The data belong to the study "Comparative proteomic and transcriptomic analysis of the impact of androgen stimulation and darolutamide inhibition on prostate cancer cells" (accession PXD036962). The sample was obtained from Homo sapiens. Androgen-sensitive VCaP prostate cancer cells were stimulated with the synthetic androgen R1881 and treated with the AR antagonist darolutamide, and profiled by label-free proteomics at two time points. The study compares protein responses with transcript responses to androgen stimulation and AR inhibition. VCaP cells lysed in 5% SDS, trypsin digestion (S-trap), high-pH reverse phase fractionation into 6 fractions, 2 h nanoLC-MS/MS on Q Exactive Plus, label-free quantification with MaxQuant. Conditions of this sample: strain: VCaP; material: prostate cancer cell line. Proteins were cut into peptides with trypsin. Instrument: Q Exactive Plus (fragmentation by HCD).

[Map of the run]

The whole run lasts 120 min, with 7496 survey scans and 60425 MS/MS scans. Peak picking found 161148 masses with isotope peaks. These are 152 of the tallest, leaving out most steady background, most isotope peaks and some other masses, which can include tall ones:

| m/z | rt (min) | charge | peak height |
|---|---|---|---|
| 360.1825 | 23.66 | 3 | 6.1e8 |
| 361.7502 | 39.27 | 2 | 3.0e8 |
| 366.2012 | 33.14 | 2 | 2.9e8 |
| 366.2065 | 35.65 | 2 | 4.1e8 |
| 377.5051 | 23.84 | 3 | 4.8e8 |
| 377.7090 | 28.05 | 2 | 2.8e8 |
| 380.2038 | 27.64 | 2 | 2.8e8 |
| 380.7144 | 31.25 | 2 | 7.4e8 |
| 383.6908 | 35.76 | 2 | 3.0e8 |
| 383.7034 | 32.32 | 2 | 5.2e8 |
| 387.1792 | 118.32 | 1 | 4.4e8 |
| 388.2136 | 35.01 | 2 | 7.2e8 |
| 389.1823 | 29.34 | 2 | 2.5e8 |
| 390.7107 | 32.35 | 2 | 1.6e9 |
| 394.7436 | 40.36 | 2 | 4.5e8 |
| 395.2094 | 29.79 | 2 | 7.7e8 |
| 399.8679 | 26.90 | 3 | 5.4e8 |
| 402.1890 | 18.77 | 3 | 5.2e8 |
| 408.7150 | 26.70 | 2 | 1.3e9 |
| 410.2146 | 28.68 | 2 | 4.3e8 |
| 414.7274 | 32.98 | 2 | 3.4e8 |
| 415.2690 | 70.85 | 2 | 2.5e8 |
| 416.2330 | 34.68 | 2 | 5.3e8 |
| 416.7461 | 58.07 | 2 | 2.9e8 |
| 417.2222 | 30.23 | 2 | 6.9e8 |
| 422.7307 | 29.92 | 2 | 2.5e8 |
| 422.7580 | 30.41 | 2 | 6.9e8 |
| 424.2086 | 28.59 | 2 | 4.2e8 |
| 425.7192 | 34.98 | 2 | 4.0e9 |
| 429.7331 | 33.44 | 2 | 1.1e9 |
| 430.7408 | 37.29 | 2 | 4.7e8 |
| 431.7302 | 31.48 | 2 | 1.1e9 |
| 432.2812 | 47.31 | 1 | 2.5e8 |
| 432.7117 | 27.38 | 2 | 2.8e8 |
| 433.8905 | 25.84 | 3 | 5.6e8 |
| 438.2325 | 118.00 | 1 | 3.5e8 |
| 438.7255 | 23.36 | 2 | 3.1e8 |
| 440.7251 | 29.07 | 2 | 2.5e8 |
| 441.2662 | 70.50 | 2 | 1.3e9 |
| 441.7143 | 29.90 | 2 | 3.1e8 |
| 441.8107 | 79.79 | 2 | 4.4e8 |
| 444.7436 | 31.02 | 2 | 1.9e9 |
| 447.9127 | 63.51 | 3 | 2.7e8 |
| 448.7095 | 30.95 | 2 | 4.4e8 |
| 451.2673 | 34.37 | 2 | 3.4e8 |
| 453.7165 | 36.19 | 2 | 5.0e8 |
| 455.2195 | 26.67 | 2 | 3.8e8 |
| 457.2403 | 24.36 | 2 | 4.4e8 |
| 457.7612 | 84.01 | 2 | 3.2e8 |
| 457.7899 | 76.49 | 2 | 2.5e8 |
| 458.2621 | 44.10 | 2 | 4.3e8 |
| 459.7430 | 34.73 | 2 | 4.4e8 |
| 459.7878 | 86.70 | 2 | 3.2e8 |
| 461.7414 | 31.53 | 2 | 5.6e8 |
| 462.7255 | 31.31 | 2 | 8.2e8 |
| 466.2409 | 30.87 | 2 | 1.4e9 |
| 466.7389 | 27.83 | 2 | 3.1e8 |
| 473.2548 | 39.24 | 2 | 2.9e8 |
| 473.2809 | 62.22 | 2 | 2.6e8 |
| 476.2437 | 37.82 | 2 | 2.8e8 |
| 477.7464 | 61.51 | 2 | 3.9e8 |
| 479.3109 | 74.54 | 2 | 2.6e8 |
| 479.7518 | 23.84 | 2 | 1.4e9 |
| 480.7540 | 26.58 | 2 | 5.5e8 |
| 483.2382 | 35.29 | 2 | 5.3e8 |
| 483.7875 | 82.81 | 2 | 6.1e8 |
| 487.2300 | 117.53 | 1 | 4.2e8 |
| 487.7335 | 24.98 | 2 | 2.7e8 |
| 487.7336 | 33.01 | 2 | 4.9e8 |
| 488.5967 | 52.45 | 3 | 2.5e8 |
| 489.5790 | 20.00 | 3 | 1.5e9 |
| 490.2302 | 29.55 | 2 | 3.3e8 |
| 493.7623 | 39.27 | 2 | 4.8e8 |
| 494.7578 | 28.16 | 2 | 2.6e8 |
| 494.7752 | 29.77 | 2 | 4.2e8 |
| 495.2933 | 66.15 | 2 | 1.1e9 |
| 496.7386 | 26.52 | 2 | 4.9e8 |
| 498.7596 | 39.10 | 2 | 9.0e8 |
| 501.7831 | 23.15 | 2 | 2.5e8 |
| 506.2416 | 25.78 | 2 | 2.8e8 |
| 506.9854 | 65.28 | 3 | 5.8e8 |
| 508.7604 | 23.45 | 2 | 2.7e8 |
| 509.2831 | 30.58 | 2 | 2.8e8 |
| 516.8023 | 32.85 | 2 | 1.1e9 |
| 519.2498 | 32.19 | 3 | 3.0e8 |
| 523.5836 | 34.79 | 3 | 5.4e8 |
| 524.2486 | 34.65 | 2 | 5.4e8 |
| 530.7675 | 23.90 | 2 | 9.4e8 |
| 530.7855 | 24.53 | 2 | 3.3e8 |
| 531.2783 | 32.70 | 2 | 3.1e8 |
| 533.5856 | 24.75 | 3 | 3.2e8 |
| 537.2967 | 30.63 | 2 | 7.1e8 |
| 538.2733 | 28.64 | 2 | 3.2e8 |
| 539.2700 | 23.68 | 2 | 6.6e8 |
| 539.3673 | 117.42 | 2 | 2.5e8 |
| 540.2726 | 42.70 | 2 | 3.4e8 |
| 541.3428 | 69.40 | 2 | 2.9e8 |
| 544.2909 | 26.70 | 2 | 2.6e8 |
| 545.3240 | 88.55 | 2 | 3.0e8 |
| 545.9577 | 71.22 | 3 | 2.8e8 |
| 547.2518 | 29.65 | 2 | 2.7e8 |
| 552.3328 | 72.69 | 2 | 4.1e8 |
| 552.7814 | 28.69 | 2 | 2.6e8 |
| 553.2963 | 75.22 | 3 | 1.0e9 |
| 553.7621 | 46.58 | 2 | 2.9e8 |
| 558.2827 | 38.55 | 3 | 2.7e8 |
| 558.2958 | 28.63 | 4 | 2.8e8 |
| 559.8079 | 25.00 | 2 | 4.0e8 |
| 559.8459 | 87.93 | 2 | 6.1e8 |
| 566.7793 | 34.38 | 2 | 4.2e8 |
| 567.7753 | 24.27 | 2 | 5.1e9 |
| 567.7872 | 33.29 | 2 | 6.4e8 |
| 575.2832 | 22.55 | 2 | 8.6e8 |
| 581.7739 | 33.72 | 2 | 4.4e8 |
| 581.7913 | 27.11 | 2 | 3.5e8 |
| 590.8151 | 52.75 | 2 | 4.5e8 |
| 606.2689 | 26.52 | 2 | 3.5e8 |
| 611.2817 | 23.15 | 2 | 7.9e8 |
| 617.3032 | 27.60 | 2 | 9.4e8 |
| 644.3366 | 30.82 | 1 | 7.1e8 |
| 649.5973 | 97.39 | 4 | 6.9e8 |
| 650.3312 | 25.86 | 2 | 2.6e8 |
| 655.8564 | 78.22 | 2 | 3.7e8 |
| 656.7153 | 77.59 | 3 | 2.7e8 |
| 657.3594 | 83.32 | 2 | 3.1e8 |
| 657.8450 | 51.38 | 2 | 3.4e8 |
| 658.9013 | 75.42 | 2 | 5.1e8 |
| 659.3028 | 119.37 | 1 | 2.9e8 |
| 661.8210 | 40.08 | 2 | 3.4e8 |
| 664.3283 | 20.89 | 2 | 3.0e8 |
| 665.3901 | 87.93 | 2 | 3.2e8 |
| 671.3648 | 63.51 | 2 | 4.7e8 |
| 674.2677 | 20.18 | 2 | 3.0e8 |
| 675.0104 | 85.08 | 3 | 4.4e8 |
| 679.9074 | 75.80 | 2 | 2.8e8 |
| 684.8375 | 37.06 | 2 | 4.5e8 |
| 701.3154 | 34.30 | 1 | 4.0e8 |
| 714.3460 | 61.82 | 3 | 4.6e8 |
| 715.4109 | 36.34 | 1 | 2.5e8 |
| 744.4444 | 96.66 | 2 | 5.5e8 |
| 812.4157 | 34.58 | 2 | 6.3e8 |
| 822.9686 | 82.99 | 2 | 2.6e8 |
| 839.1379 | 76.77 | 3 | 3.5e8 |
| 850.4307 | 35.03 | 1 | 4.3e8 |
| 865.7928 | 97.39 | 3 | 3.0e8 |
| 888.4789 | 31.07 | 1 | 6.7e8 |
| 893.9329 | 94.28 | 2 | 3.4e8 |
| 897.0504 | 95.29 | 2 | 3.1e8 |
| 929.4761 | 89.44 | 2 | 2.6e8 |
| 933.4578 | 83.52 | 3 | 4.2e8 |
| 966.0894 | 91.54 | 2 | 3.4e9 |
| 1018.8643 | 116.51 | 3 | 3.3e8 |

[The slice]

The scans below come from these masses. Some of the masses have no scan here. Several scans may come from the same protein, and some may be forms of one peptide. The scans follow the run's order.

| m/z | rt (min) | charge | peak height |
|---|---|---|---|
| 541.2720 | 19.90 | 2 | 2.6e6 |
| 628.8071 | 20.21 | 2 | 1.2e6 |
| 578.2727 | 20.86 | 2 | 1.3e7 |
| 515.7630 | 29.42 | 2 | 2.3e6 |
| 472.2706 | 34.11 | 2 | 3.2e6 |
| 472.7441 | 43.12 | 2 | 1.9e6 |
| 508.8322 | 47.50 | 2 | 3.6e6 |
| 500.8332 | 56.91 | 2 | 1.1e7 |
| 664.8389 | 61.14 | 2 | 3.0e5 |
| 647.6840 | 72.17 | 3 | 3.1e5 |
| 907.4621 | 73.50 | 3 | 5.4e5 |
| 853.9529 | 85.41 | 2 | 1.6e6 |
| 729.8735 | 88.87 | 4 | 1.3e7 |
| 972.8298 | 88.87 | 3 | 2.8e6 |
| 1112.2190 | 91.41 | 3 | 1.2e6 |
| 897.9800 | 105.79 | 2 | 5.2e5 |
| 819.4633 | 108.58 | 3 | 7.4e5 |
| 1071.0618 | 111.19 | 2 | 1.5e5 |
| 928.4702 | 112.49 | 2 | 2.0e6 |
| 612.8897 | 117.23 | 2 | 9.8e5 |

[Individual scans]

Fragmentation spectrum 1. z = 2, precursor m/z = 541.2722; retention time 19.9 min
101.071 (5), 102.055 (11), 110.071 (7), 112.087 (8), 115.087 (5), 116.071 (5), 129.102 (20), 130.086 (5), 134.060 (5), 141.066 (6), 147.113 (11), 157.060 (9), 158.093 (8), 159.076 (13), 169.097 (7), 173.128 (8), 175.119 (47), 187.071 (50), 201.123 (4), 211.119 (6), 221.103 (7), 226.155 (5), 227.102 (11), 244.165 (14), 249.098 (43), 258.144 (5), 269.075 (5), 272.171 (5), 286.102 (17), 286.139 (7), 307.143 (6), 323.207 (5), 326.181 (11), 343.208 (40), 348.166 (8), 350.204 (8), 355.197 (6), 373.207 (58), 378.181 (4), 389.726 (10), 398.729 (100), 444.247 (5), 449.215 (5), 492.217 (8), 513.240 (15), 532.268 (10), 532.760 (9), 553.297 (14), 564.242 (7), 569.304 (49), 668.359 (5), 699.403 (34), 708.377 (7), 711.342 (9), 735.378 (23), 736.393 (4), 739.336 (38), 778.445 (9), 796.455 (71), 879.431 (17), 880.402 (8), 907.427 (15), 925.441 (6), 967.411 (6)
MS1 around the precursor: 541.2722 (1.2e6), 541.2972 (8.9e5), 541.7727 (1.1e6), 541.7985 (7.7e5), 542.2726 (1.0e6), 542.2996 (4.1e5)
Marked peaks: 175.119 -> y1 +R; 343.208 -> y3 +PA; 569.304 -> y5 +PE; 398.729 -> y7²⁺ +AR; 157.060 -> b1 +(+27.99)-Q; 286.102 -> b2 +E; 513.240 -> b4 +AR; 739.336 -> b6 +PE; 907.427 -> b8 +PA; 158.093 -> y1-NH3; 326.181 -> y3-NH3; 708.377 -> y6-NH3; 269.075 -> b2-NH3; 711.342 -> a6; 879.431 -> a8; 532.268 -> prec-H2O²⁺; 532.760 -> prec-NH3²⁺; 169.097 -> int(PA); 227.102 -> int(PE); 101.071 -> immonium Q; 102.055 -> immonium E; 112.087 -> immonium R-NH3
Interpretation: (+27.99)-QEARPEPAR - 90%
Protein: Double-stranded RNA-specific adenosine deaminase (ADAR, P55265)

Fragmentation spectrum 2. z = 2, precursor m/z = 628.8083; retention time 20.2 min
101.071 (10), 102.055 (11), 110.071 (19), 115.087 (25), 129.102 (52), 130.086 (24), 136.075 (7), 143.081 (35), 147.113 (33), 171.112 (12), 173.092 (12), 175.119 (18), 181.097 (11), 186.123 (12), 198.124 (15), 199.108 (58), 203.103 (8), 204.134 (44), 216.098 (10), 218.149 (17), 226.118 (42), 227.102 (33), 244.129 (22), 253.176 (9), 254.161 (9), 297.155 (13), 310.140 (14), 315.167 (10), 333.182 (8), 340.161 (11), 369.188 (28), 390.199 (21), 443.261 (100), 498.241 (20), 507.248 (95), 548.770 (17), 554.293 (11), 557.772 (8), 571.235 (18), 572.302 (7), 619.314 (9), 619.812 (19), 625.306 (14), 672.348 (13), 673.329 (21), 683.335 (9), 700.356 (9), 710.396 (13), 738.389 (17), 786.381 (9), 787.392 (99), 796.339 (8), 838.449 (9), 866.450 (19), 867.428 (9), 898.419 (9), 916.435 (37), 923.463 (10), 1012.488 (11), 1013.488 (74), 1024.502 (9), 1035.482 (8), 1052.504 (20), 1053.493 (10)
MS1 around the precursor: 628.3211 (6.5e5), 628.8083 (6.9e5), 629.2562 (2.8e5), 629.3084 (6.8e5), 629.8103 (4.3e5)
Marked peaks: 147.113 -> y1 +K; 218.149 -> y2 +A; 443.261 -> y4 +PQ; 572.302 -> y5 +E; 700.356 -> y6 +Q; 787.392 -> y7 +S; 916.435 -> y8 +E; 1013.488 -> y9 +P; 507.248 -> y9²⁺; 557.772 -> y10²⁺ +T; 143.081 -> b2 +AA; 244.129 -> b3 +T; 129.102 -> y1-H2O; 130.086 -> y1-NH3; 554.293 -> y5-H2O; 683.335 -> y6-NH3; 898.419 -> y8-H2O; 498.241 -> y9-H2O²⁺; 548.770 -> y10-H2O²⁺; 226.118 -> b3-H2O; 796.339 -> b8-H2O; 115.087 -> a2; 171.112 -> int(TP-CO); 173.092 -> int(AT); 181.097 -> int(TP-H2O); 199.108 -> int(TP); 216.098 -> int(SQ); 227.102 -> int(PE); 297.155 -> int(PQA); 571.235 -> int(PESQE); 101.071 -> immonium Q; 102.055 -> immonium E
Interpretation: AATPESQEPQAK - 99%
Protein: MARCKS-related protein (MARCKSL1, P49006)

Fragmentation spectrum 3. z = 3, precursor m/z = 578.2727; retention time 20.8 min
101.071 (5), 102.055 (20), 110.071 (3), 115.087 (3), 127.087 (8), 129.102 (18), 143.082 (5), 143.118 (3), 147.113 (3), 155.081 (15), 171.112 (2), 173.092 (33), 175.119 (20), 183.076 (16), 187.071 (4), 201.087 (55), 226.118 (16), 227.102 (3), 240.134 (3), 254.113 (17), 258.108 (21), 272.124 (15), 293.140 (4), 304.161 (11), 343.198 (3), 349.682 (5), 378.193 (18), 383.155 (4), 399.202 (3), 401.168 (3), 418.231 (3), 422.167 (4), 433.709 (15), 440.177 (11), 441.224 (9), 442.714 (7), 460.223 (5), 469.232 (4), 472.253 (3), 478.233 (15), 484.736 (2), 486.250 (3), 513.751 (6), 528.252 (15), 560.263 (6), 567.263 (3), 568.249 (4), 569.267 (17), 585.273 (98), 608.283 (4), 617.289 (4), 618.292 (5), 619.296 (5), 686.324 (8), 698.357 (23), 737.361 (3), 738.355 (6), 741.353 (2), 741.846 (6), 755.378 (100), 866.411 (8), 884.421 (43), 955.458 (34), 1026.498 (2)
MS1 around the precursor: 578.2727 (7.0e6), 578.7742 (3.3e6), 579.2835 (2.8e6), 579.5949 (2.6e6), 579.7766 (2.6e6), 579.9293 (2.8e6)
Marked peaks: 147.113 -> y1 +K; 399.202 -> y6²⁺; 884.421 -> y7 +S; 442.714 -> y7²⁺; 401.168 -> b4; 129.102 -> y1-H2O; 866.411 -> y7-H2O; 433.709 -> y7-H2O²⁺; 383.155 -> b4-H2O; 101.071 -> immonium Q; 102.055 -> immonium E
Interpretation: SSEPVVTM(+15.99)SVEYQMK via the M+2 peak - 55%; alternatively other - 45%
Protein: Protein SON (SON, P18583), if the peptide is right

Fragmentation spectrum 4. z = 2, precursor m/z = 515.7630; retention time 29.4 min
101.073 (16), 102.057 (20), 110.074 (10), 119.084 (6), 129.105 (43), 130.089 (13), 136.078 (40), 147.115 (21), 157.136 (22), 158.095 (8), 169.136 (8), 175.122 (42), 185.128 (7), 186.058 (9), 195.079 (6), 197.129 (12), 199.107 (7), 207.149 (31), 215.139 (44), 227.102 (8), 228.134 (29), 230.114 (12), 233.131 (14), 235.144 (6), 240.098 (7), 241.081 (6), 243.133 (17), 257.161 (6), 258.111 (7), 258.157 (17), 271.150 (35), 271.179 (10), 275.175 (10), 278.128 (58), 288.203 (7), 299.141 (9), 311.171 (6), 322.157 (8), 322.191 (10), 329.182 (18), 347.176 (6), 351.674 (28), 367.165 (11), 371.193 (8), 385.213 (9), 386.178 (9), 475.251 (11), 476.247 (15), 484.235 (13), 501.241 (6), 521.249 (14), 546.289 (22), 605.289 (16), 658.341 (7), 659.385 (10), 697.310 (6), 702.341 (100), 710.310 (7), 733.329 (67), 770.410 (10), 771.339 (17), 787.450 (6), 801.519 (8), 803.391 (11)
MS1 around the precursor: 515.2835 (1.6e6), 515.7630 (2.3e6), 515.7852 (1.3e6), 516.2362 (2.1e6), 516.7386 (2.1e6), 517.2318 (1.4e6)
Marked peaks: 175.122 -> y1 +R; 476.247 -> y4 +ETA; 605.289 -> y5 +E; 702.341 -> y6 +P; 351.674 -> y6²⁺; 803.391 -> y7 +T; 228.134 -> b3 +GGL; 329.182 -> b4 +T; 158.095 -> y1-NH3; 311.171 -> b4-H2O
Interpretation: GGLTPEETAR - 99%
Protein: Octanoyl-[acyl-carrier-protein]:protein N-octanoyltransferase LIPT2, mitochondrial (LIPT2, A6NK58)

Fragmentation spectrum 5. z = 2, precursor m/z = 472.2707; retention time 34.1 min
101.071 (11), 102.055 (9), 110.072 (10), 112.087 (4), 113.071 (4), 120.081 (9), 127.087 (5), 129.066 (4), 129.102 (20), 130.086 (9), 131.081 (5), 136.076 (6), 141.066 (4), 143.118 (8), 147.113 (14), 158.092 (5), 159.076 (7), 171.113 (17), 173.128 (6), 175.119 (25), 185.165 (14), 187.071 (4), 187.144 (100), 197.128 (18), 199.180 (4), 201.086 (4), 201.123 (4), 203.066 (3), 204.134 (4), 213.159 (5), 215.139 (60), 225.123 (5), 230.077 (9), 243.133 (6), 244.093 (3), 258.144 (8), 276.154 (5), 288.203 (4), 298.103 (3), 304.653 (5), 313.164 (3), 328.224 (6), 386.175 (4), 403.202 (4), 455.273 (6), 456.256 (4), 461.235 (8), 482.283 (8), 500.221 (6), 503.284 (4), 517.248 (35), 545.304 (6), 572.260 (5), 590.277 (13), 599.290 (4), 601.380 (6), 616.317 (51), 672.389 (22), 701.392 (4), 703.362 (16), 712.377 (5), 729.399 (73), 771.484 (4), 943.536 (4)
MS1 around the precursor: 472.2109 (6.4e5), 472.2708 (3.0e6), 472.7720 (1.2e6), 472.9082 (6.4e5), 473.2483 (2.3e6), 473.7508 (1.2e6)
Marked peaks: 175.119 -> y1 +R; 403.202 -> y3 +NN; 517.248 -> y4 +N; 616.317 -> y5 +V; 729.399 -> y6 +L; 215.139 -> b2 +TL; 328.224 -> b3 +L; 158.092 -> y1-NH3; 386.175 -> y3-NH3; 500.221 -> y4-NH3; 599.290 -> y5-NH3; 712.377 -> y6-NH3; 197.128 -> b2-H2O; 187.144 -> a2; 943.536 -> prec; 185.165 -> int(LV-CO); 213.159 -> int(LV); 112.087 -> immonium R-NH3
Interpretation: TLLVNNNR - 99%
Protein: U2 small nuclear ribonucleoprotein A' (SNRPA1, P09661)

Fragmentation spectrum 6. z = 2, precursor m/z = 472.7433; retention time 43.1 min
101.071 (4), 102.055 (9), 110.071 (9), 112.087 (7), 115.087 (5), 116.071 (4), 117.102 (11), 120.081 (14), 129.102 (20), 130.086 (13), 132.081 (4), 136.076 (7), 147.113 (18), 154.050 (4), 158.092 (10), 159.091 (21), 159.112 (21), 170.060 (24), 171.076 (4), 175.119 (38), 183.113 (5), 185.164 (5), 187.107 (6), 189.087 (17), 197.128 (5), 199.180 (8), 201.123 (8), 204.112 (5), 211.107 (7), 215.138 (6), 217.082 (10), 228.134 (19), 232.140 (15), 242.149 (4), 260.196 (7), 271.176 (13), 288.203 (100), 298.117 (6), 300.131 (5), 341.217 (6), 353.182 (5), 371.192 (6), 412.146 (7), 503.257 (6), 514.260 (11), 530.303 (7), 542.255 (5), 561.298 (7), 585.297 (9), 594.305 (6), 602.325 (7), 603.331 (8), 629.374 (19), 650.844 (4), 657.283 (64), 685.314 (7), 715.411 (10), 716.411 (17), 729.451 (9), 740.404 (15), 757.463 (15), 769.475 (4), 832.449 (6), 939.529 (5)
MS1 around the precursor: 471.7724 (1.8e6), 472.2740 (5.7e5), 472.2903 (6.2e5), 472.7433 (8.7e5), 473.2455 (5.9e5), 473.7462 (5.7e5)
Marked peaks: 175.119 -> y1 +R; 288.203 -> y2 +L; 300.131 -> b2 +(+27.99)-DR; 542.255 -> b4 +EL; 657.283 -> b5 +D; 158.092 -> y1-NH3; 271.176 -> y2-NH3; 412.146 -> b3-NH3; 514.260 -> a4; 102.055 -> immonium E; 112.087 -> immonium R-NH3
Interpretation: (+27.99)-DRELDLR - 70%; alternatively other - 30%
Protein: U2 small nuclear ribonucleoprotein A' (SNRPA1, P09661), if the peptide is right

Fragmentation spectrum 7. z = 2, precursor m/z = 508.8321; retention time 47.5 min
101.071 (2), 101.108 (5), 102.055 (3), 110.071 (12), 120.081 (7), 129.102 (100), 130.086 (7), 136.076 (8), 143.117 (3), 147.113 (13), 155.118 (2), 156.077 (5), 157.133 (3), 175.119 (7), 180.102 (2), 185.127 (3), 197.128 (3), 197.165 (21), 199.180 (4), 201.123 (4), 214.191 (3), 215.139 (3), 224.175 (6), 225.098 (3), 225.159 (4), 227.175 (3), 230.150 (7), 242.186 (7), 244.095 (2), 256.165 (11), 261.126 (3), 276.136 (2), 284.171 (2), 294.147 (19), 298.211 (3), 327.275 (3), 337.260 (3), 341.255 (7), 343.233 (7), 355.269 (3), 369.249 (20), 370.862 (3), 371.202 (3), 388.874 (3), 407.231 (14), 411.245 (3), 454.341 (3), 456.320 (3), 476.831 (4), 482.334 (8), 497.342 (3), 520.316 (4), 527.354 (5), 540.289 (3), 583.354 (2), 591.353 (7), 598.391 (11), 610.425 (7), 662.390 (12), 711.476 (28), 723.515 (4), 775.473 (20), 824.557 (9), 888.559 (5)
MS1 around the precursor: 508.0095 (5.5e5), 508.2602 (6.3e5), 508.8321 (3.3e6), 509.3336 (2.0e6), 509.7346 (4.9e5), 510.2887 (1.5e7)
Marked peaks: 147.113 -> y1 +K; 294.147 -> y2 +M(+15.99); 407.231 -> y3 +I; 520.316 -> y4 +I; 591.353 -> y5 +A; 662.390 -> y6 +A; 775.473 -> y7 +L; 888.559 -> y8 +I; 242.186 -> b2 +KI; 355.269 -> b3 +L; 497.342 -> b5 +AA; 610.425 -> b6 +I; 723.515 -> b7 +I; 129.102 -> y1-H2O; 130.086 -> y1-NH3; 230.150 -> y2-CH4SO; 276.136 -> y2-H2O; 343.233 -> y3-CH4SO; 456.320 -> y4-CH4SO; 527.354 -> y5-CH4SO; 598.391 -> y6-CH4SO; 711.476 -> y7-CH4SO; 824.557 -> y8-CH4SO; 224.175 -> b2-H2O; 225.159 -> b2-NH3; 337.260 -> b3-H2O; 101.108 -> a1; 214.191 -> a2; 327.275 -> a3; 476.831 -> prec-CH4SO²⁺; 256.165 -> int(LAA); 298.211 -> int(ILA); 369.249 -> int(ILAA)
Interpretation: KILAAIIM(+15.99)K - 99%
Protein: Double-stranded RNA-specific adenosine deaminase (ADAR, P55265)

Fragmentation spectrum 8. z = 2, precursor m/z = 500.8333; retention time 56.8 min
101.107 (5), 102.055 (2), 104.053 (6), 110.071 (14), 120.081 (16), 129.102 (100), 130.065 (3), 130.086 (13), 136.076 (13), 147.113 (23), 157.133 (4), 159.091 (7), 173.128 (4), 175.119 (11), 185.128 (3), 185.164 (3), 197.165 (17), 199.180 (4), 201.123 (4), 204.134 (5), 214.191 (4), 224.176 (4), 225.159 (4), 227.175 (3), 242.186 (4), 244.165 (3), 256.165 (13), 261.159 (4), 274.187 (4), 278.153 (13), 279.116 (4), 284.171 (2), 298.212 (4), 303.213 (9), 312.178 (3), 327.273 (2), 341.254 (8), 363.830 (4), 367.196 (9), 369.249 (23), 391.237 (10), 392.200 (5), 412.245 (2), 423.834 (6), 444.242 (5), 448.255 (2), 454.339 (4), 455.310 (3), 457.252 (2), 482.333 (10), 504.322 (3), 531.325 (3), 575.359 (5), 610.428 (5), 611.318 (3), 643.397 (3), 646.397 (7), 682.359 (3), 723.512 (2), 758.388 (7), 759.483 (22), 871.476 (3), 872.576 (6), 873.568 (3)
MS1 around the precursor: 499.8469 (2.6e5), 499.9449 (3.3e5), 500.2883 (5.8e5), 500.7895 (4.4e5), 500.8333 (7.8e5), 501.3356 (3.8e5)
Against scan 7, this peptide measures about 16.00 Da lighter. The peaks in common include scan 7's b2, b6, b7 and y1. Moved by the same mass: scan 7's y2 to 278.153, y3 to 391.237, y4 to 504.322, y5 to 575.359, y6 to 646.397.
Marked peaks: 147.113 -> y1 +K; 278.153 -> y2 +M; 391.237 -> y3 +I; 504.322 -> y4 +I; 575.359 -> y5 +A; 646.397 -> y6 +A; 759.483 -> y7 +L; 242.186 -> b2 +KI; 610.428 -> b6; 723.512 -> b7 +I; 129.102 -> y1-H2O; 130.086 -> y1-NH3; 224.176 -> b2-H2O; 225.159 -> b2-NH3; 101.107 -> a1; 214.191 -> a2; 327.273 -> a3; 256.165 -> int(LAA); 298.212 -> int(ILA); 369.249 -> int(ILAA); 104.053 -> immonium M
Interpretation: KILAAIIMK - 99%
Protein: Double-stranded RNA-specific adenosine deaminase (ADAR, P55265)

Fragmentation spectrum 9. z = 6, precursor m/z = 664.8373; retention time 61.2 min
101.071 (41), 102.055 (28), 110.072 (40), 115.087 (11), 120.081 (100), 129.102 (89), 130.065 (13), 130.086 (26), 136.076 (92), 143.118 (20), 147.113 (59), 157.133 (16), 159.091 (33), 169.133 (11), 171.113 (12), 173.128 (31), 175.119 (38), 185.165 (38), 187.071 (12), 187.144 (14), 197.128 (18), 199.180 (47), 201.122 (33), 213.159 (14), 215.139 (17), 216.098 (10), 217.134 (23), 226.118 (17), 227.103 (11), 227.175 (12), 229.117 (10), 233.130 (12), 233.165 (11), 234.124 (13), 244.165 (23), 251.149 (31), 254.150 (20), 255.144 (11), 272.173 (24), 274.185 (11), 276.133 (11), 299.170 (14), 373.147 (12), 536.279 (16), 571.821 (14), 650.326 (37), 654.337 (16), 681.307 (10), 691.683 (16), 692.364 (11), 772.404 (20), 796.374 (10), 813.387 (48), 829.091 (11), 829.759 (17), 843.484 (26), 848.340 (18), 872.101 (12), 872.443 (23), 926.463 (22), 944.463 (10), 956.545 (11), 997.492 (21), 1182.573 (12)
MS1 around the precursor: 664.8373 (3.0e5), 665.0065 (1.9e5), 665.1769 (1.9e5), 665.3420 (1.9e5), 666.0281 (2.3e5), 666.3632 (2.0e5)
Marked peaks: 175.119 -> y1 +R; 272.173 -> y2 +P; 536.279 -> y4 +YT; 650.326 -> y5 +N; 813.387 -> y6 +Y; 926.463 -> y7 +L; 997.492 -> y8 +A; 251.149 -> b2 +IH; 772.404 -> b20³⁺; 872.443 -> b24³⁺; 255.144 -> y2-NH3; 796.374 -> y6-NH3; 217.134 -> b4-H2O²⁺; 299.170 -> int(IQG); 101.071 -> immonium Q; 102.055 -> immonium E; 110.072 -> immonium H; 120.081 -> immonium F; 136.076 -> immonium Y
Interpretation: IHSLSSNKPQRPVFTHEN(+0.98)IQGGGEPFQALYNYTPR - 25%; alternatively IHSLSSN(+0.98)KPQRPVFTHENIQGGGEPFQALYNYTPR - 20%; alternatively IHSLSSNKPQRPVFTHENIQGGGEPFQALYNYTPR via the M+1 peak - 15%; alternatively IHSLSSNKPQRPVFTHENIQ(+0.98)GGGEPFQALYNYTPR - 5%; alternatively other - 35%
Protein: Sorbin and SH3 domain-containing protein 2 (SORBS2, O94875), if the peptide is right

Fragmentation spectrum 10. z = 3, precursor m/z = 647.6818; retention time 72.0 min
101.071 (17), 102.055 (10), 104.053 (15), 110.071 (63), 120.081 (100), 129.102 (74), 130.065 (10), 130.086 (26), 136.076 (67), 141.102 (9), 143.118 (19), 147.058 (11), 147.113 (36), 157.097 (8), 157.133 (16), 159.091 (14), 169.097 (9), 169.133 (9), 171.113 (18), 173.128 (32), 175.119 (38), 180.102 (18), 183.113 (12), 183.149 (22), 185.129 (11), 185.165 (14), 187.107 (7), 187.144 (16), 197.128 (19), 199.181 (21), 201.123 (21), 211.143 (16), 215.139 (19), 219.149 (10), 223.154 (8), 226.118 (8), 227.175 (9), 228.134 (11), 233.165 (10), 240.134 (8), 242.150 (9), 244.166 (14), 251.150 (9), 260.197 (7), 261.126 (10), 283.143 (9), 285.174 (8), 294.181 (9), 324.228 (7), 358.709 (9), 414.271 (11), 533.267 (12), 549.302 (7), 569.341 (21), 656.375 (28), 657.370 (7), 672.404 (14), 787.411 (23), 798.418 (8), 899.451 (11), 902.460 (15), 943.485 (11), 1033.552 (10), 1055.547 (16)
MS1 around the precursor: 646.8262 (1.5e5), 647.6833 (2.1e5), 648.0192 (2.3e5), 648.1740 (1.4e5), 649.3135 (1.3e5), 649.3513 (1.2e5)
Marked peaks: 175.119 -> y1 +R; 569.341 -> y5; 285.174 -> y5²⁺; 656.375 -> y6 +S; 787.411 -> y7 +M; 943.485 -> y9 +GV; 227.175 -> b2 +LL; 899.451 -> b8; 1055.547 -> b10 +VG; 228.134 -> y4-NH3²⁺; 199.181 -> a2; 104.053 -> immonium M; 110.071 -> immonium H; 120.081 -> immonium F
Interpretation: LLHSFVDSVGVMSPPLSR - 90%
Protein: Sterol regulatory element-binding protein 2 (SREBF2, Q12772)

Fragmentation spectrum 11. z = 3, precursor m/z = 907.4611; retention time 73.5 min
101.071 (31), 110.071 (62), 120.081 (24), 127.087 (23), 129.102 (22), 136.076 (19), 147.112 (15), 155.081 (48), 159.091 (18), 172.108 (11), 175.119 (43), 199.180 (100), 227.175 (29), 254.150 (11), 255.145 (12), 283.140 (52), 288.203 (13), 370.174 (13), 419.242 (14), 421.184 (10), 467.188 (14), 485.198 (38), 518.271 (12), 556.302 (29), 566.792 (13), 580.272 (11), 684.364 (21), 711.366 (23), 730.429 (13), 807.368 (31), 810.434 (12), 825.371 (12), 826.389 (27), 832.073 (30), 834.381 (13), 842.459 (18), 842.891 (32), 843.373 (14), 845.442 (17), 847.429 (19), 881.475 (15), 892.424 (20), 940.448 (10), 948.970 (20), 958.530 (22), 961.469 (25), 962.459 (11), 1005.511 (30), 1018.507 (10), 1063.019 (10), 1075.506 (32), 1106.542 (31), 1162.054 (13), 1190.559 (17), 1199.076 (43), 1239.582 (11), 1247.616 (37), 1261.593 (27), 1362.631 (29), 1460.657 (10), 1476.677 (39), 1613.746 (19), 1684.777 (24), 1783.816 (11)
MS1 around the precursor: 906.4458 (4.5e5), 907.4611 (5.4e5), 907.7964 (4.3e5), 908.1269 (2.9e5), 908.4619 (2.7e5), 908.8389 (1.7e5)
Marked peaks: 175.119 -> y1 +R; 288.203 -> y2 +L; 419.242 -> y3 +M; 556.302 -> y4 +H; 684.364 -> y5 +Q; 847.429 -> y6 +Y; 961.469 -> y7 +N; 1075.506 -> y8 +N; 1261.593 -> y9 +W; 1362.631 -> y10 +T; 1476.677 -> y11 +N; 1613.746 -> y12 +H; 807.368 -> y12²⁺; 1684.777 -> y13 +A; 842.891 -> y13²⁺; 1783.816 -> y14 +V; 892.424 -> y14²⁺; 948.970 -> y15²⁺ +L; 1005.511 -> y16²⁺ +L; 1063.019 -> y17²⁺ +D; 1106.542 -> y18²⁺ +S; 1199.076 -> y20²⁺ +GQ; 1247.616 -> y21²⁺ +P; 832.073 -> y21³⁺; 227.175 -> b2 +LL; 711.366 -> b7; 834.381 -> y13-NH3²⁺; 940.448 -> y15-NH3²⁺; 1162.054 -> y19-NH3²⁺; 1190.559 -> y20-NH3²⁺; 199.180 -> a2; 127.087 -> int(PG-CO); 155.081 -> int(PG); 283.140 -> int(PGQ); 370.174 -> int(PGQS); 485.198 -> int(PGQSD); 101.071 -> immonium Q; 110.071 -> immonium H; 136.076 -> immonium Y; 159.091 -> immonium W
Interpretation: LLPGQSDLLVAHNTWNNYQHMLR - 99%
Protein: Putative phospholipase B-like 2 (PLBD2, Q8NHP8)

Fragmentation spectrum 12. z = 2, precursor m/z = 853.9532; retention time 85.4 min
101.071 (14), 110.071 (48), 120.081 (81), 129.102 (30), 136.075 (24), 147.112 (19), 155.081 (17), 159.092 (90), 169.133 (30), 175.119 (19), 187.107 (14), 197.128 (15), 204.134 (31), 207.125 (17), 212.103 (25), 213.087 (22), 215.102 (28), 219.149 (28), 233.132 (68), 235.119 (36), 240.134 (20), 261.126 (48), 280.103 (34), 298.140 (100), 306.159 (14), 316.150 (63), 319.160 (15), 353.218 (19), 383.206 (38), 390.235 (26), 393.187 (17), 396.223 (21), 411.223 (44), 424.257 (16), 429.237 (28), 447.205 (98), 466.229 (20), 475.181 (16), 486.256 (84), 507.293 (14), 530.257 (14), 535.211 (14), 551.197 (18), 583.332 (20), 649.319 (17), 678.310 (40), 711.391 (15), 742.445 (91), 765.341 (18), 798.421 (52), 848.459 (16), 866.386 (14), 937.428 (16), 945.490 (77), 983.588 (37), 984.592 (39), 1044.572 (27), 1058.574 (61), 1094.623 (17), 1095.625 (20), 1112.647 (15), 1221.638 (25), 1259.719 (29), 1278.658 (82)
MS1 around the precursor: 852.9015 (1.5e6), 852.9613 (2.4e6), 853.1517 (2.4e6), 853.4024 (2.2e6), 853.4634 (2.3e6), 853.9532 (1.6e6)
Marked peaks: 175.119 -> y1 +R; 583.332 -> y5; 711.391 -> y6 +Q; 798.421 -> y7 +S; 945.490 -> y8 +F; 1058.574 -> y9 +L; 1221.638 -> y10 +Y; 1278.658 -> y11 +G; 215.102 -> b2 +(+27.99)-SV; 316.150 -> b3 +T; 429.237 -> b4 +L; 486.256 -> b5 +G; 649.319 -> b6 +Y; 298.140 -> b3-H2O; 411.223 -> b4-H2O; 187.107 -> a2; 101.071 -> immonium Q; 110.071 -> immonium H; 120.081 -> immonium F; 136.075 -> immonium Y
Interpretation: (+27.99)-SVTLGYLFSQGHLTR - 85%; alternatively other - 15%
Protein: Double-stranded RNA-specific adenosine deaminase (ADAR, P55265)

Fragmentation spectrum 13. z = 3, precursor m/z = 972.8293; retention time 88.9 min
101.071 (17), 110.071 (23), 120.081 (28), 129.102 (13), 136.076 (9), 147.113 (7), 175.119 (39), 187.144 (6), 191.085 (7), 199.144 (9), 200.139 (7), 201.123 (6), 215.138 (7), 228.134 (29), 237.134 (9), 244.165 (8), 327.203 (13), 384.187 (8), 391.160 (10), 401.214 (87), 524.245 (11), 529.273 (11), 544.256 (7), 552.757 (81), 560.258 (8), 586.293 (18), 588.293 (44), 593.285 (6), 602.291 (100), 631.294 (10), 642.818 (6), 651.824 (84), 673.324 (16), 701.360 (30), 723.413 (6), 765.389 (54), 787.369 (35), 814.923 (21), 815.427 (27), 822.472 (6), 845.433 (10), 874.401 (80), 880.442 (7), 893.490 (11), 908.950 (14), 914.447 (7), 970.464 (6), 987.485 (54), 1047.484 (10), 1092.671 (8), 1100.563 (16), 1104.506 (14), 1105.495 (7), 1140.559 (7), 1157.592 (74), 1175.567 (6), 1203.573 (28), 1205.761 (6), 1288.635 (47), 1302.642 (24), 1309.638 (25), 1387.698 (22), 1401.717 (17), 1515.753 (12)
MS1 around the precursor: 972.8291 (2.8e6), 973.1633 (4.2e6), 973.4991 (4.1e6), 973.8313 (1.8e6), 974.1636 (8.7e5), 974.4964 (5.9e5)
Marked peaks: 175.119 -> y1 +R; 401.214 -> y3 +PE; 529.273 -> y4 +Q; 586.293 -> y5 +G; 673.324 -> y6 +S; 787.369 -> y7 +N; 874.401 -> y8 +S; 987.485 -> y9 +L; 1100.563 -> y10 +L; 1157.592 -> y11 +G; 1288.635 -> y12 +M; 1387.698 -> y13 +V; 1515.753 -> y14 +Q; 237.134 -> b2 +HV; 560.258 -> b5 +DAH; 631.294 -> b6 +A; 845.433 -> b8 +TL; 1047.484 -> b10 +SD; 524.245 -> b10²⁺; 1104.506 -> b11 +G; 552.757 -> b11²⁺; 1203.573 -> b12 +V; 602.291 -> b12²⁺; 1302.642 -> b13 +V; 651.824 -> b13²⁺; 1401.717 -> b14 +V; 701.360 -> b14²⁺; 765.389 -> b15²⁺ +Q; 814.923 -> b16²⁺ +V; 880.442 -> b17²⁺ +M; 908.950 -> b18²⁺ +G; 384.187 -> y3-NH3; 970.464 -> y9-NH3; 1140.559 -> y11-NH3; 914.447 -> b9-H2O; 593.285 -> b12-H2O²⁺; 642.818 -> b13-H2O²⁺; 187.144 -> int(TL-CO); 199.144 -> int(VV); 200.139 -> int(VQ-CO); 201.123 -> int(LS); 215.138 -> int(TL); 228.134 -> int(VQ); 327.203 -> int(VVQ); 101.071 -> immonium Q; 110.071 -> immonium H; 815.427 -> b16²⁺ 13C
Interpretation: HVDAHATLSDGVVVQVMGLLSNSGQPER - 99%
Protein: Ras GTPase-activating protein-binding protein 2 (G3BP2, Q9UN86)

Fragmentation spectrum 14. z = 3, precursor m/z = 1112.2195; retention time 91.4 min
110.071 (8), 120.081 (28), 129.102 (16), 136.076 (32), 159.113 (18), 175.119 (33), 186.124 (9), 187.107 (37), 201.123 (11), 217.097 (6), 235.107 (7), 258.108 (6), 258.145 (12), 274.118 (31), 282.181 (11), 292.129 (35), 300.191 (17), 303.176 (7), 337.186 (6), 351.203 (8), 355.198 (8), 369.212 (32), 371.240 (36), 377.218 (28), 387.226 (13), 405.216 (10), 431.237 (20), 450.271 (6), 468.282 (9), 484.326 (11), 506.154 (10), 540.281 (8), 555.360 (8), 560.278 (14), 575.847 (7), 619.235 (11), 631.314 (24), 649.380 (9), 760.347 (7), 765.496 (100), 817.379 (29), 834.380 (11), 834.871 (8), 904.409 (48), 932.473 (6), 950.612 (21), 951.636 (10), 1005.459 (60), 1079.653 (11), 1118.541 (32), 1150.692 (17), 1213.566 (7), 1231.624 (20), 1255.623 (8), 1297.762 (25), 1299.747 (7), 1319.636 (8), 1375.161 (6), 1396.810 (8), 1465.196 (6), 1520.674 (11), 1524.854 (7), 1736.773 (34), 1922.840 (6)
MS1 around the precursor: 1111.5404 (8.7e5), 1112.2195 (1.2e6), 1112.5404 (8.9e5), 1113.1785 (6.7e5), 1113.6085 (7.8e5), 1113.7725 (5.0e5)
Marked peaks: 175.119 -> y1 +R; 371.240 -> y3 +PV; 186.124 -> y3²⁺; 484.326 -> y4 +L; 555.360 -> y5 +A; 765.496 -> y7 +PL; 950.612 -> y9 +GK; 1079.653 -> y10 +E; 1150.692 -> y11 +A; 575.847 -> y11²⁺; 1297.762 -> y12 +F; 649.380 -> y12²⁺; 235.107 -> b2 +FS; 292.129 -> b3 +G; 405.216 -> b4 +L; 217.097 -> b2-H2O; 274.118 -> b3-H2O; 377.218 -> a4; 201.123 -> int(VT); 258.108 -> int(QE); 258.145 -> int(SGL); 282.181 -> int(PLA); 120.081 -> immonium F; 136.076 -> immonium Y
Interpretation: FSGLYQETCSDLYVTCQVFAEGKPLALPVR - 90%
Protein: Phosphatidylinositol 3-kinase catalytic subunit type 3 (PIK3C3, Q8NEB9)

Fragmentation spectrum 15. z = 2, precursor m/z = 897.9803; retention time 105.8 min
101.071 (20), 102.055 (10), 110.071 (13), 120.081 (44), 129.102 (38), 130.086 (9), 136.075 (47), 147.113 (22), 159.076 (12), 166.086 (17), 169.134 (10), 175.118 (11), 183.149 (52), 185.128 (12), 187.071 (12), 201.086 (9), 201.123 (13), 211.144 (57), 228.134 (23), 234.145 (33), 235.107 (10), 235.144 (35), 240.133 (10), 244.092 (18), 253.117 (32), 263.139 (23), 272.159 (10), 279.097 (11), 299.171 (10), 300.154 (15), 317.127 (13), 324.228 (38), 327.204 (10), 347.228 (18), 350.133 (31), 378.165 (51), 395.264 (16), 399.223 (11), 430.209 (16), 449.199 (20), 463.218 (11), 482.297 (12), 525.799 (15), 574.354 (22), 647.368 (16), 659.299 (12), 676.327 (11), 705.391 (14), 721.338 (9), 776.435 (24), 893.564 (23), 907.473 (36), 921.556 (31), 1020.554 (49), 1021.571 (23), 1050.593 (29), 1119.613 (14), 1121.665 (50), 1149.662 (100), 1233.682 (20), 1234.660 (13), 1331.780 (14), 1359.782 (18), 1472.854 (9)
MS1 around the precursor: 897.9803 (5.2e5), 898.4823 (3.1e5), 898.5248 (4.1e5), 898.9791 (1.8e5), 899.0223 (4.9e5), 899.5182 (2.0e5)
Marked peaks: 147.113 -> y1 +K; 234.145 -> y2 +S; 347.228 -> y3 +I; 574.354 -> y5 +NI; 705.391 -> y6 +M; 776.435 -> y7 +A; 907.473 -> y8 +M; 1020.554 -> y9 +L; 1119.613 -> y10 +V; 263.139 -> b2 +VY; 378.165 -> b3 +D; 449.199 -> b4 +A; 676.327 -> b6 +LN; 129.102 -> y1-H2O; 130.086 -> y1-NH3; 659.299 -> b6-NH3; 235.144 -> a2; 299.171 -> int(ALN); 300.154 -> int(DAL); 317.127 -> int(AMN); 327.204 -> int(LNV); 350.133 -> int(YDA); 430.209 -> int(AMNI); 463.218 -> int(YDAL); 136.075 -> immonium Y
Interpretation: VYDALNVLMAMNIISK - 99%
Protein: Transcription factor Dp-1 (TFDP1, Q14186) (or a close relative)

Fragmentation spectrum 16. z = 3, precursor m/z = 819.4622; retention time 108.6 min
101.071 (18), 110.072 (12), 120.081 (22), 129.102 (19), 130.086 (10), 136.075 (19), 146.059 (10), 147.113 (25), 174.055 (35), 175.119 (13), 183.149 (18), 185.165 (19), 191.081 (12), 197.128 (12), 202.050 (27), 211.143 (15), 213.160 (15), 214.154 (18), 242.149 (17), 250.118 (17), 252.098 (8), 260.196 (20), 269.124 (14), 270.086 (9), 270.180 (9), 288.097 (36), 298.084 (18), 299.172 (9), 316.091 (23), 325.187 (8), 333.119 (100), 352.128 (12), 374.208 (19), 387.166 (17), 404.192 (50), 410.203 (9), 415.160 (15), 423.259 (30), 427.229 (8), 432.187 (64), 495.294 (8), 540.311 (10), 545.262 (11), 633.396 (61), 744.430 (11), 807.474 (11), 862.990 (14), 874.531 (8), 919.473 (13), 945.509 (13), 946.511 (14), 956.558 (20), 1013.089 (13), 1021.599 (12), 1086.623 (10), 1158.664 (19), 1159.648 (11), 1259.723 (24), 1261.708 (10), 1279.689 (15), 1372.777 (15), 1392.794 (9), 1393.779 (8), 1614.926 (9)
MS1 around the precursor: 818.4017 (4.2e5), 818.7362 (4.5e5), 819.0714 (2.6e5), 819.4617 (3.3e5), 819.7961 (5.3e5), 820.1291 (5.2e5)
Marked peaks: 147.113 -> y1 +K; 260.196 -> y2 +L; 423.259 -> y3 +Y; 633.396 -> y5 +PI; 874.531 -> y7 +LQ; 1021.599 -> y8 +F; 1158.664 -> y9 +H; 1259.723 -> y10 +T; 807.474 -> y14²⁺; 956.558 -> y17²⁺ +GLQ; 1013.089 -> y18²⁺ +L; 333.119 -> b2 +W(+31.99)N; 432.187 -> b3 +V; 129.102 -> y1-H2O; 130.086 -> y1-NH3; 744.430 -> y6-NH3; 862.990 -> y15-NH3²⁺; 316.091 -> b2-NH3; 415.160 -> b3-NH3; 191.081 -> a1; 404.192 -> a3; 183.149 -> int(PI-CO); 185.165 -> int(VL-CO); 211.143 -> int(PI); 213.160 -> int(VL); 214.154 -> int(LQ-CO); 242.149 -> int(LQ); 270.180 -> int(VLG); 299.172 -> int(GLQ); 374.208 -> int(PIY); 101.071 -> immonium Q; 110.072 -> immonium H; 120.081 -> immonium F; 136.075 -> immonium Y
Interpretation: W(+31.99)NVLGLQGALLTHFLQPIYLK - 90%
Protein: Double-stranded RNA-specific adenosine deaminase (ADAR, P55265)

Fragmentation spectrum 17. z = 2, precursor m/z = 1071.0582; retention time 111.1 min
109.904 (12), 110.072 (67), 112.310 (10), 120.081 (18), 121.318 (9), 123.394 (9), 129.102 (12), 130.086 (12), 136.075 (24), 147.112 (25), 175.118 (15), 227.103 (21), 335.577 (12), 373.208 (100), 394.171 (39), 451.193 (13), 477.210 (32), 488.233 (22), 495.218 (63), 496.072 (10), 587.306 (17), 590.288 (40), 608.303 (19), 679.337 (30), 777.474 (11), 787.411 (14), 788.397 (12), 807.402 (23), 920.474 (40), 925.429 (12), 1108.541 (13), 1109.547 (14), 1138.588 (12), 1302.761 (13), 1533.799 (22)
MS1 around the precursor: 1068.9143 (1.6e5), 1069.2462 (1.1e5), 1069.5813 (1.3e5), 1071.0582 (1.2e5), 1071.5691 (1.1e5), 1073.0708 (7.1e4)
Marked peaks: 147.112 -> y1 +K; 373.208 -> y3 +PE; 488.233 -> y4 +D; 587.306 -> y5 +V; 787.411 -> y7 +SL; 1108.541 -> y10 +SAY; 1533.799 -> y14; 394.171 -> b3 +(+27.99)-DIH; 495.218 -> b4 +T; 608.303 -> b5 +L; 679.337 -> b6 +A; 807.402 -> b7 +Q; 920.474 -> b8 +L; 129.102 -> y1-H2O; 130.086 -> y1-NH3; 477.210 -> b4-H2O; 590.288 -> b5-H2O; 227.103 -> int(PE); 110.072 -> immonium H; 136.075 -> immonium Y; 1109.547 -> y10 13C
Interpretation: (+27.99)-DIHTLAQLISAYSLVDPEK - 85%; alternatively other - 15%
Protein: Signal recognition particle subunit SRP72 (SRP72, O76094)

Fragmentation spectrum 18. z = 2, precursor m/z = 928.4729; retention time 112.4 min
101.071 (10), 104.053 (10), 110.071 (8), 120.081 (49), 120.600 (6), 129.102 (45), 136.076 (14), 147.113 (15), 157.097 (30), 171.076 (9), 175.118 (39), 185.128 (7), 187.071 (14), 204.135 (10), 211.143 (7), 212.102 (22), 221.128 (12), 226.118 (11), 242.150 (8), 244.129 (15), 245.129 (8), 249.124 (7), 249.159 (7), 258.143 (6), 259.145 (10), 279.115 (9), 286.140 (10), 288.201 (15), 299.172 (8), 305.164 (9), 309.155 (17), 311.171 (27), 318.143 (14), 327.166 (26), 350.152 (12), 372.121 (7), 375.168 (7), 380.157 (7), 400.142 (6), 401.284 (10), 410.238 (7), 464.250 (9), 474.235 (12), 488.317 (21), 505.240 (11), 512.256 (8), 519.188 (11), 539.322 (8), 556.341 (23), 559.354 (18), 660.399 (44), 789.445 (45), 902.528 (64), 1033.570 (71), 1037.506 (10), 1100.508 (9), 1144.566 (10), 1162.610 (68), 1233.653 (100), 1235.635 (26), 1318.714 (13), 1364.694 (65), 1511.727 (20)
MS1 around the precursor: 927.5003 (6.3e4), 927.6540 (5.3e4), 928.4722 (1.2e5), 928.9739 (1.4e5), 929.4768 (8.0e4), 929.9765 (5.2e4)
Marked peaks: 175.118 -> y1 +R; 288.201 -> y2 +L; 401.284 -> y3 +I; 488.317 -> y4 +S; 559.354 -> y5 +A; 660.399 -> y6 +T; 789.445 -> y7 +E; 902.528 -> y8 +L; 1033.570 -> y9 +M; 1162.610 -> y10 +E; 1233.653 -> y11 +A; 1364.694 -> y12 +M; 157.097 -> b2 +GV; 244.129 -> b3 +S; 226.118 -> b3-H2O; 327.166 -> b4-H2O; 474.235 -> b5-H2O; 129.102 -> a2; 221.128 -> int(TF-CO); 245.129 -> int(ML); 249.124 -> int(TF); 279.115 -> int(FM); 350.152 -> int(FMA); 104.053 -> immonium M; 120.081 -> immonium F
Interpretation: GVSTFMAEMLETASILR - 99%
Protein: DNA mismatch repair protein Msh2 (MSH2, P43246)

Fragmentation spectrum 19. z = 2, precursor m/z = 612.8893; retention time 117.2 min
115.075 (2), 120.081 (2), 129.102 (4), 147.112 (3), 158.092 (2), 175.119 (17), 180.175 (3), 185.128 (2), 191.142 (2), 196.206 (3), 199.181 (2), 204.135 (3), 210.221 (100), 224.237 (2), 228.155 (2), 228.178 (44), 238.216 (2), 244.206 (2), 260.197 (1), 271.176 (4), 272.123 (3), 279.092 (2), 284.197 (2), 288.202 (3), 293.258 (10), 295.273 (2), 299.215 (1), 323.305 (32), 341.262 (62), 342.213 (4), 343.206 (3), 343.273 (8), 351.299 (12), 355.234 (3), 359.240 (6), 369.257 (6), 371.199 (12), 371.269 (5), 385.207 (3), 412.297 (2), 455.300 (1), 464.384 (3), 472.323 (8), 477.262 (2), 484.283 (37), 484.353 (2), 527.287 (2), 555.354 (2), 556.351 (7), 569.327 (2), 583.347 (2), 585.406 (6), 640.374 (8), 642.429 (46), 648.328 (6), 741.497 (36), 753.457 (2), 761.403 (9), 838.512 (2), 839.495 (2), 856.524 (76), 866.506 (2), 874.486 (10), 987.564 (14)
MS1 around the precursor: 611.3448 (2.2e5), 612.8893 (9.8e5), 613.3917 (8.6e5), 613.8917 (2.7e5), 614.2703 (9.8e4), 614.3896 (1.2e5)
Marked peaks: 175.119 -> y1 +R; 288.202 -> y2 +L; 359.240 -> y3 +A; 472.323 -> y4 +L; 585.406 -> y5 +L; 741.497 -> y6 +R; 185.128 -> b2 +AL; 355.234 -> b4 +LG; 484.283 -> b5 +E; 640.374 -> b6 +R; 753.457 -> b7 +L; 158.092 -> y1-NH3; 271.176 -> y2-NH3; 342.213 -> y3-NH3; 455.300 -> y4-NH3; 284.197 -> int(LLG)
Interpretation: ALLGERLLALR - 98%
Protein: Serum paraoxonase/arylesterase 2 (PON2, Q15165)

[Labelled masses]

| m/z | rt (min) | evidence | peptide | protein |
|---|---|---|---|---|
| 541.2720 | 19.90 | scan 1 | (+27.99)-QEARPEPAR | ADAR |
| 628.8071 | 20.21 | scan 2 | AATPESQEPQAK | MARCKSL1 |
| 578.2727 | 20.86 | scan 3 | SSEPVVTM(+15.99)SVEYQMK via the M+2 peak (uncertain) | SON, if the peptide is right |
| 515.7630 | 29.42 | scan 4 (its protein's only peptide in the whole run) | GGLTPEETAR | LIPT2 (rests on one peptide) |
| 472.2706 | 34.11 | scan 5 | TLLVNNNR | SNRPA1 |
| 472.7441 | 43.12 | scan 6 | (+27.99)-DRELDLR (uncertain) | SNRPA1, if the peptide is right |
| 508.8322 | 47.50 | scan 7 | KILAAIIM(+15.99)K | ADAR |
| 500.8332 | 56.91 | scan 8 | KILAAIIMK | ADAR |
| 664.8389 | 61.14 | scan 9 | IHSLSSNKPQRPVFTHEN(+0.98)IQGGGEPFQALYNYTPR (only a guess) | SORBS2, if the peptide is right |
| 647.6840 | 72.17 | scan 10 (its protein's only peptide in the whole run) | LLHSFVDSVGVMSPPLSR | SREBF2 (rests on one peptide) |
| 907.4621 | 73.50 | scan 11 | LLPGQSDLLVAHNTWNNYQHMLR | PLBD2 |
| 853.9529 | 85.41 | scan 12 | (+27.99)-SVTLGYLFSQGHLTR | ADAR |
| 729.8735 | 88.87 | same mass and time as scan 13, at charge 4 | HVDAHATLSDGVVVQVMGLLSNSGQPER | G3BP2 |
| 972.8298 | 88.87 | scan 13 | HVDAHATLSDGVVVQVMGLLSNSGQPER | G3BP2 |
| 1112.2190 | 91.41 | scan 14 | FSGLYQETCSDLYVTCQVFAEGKPLALPVR | PIK3C3 |
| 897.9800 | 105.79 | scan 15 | VYDALNVLMAMNIISK | TFDP1 (or a close relative) |
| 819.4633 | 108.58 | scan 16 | W(+31.99)NVLGLQGALLTHFLQPIYLK | ADAR |
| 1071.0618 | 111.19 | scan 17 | (+27.99)-DIHTLAQLISAYSLVDPEK | SRP72 |
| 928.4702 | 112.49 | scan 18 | GVSTFMAEMLETASILR | MSH2 |
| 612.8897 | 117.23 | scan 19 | ALLGERLLALR | PON2 |

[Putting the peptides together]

- Scans 1, 7, 8, 12 and 16: 4 peptides of Double-stranded RNA-specific adenosine deaminase (ADAR, P55265). These scans cover residues 423-431, 867-875 and 1043-1078 of its 1226 residues.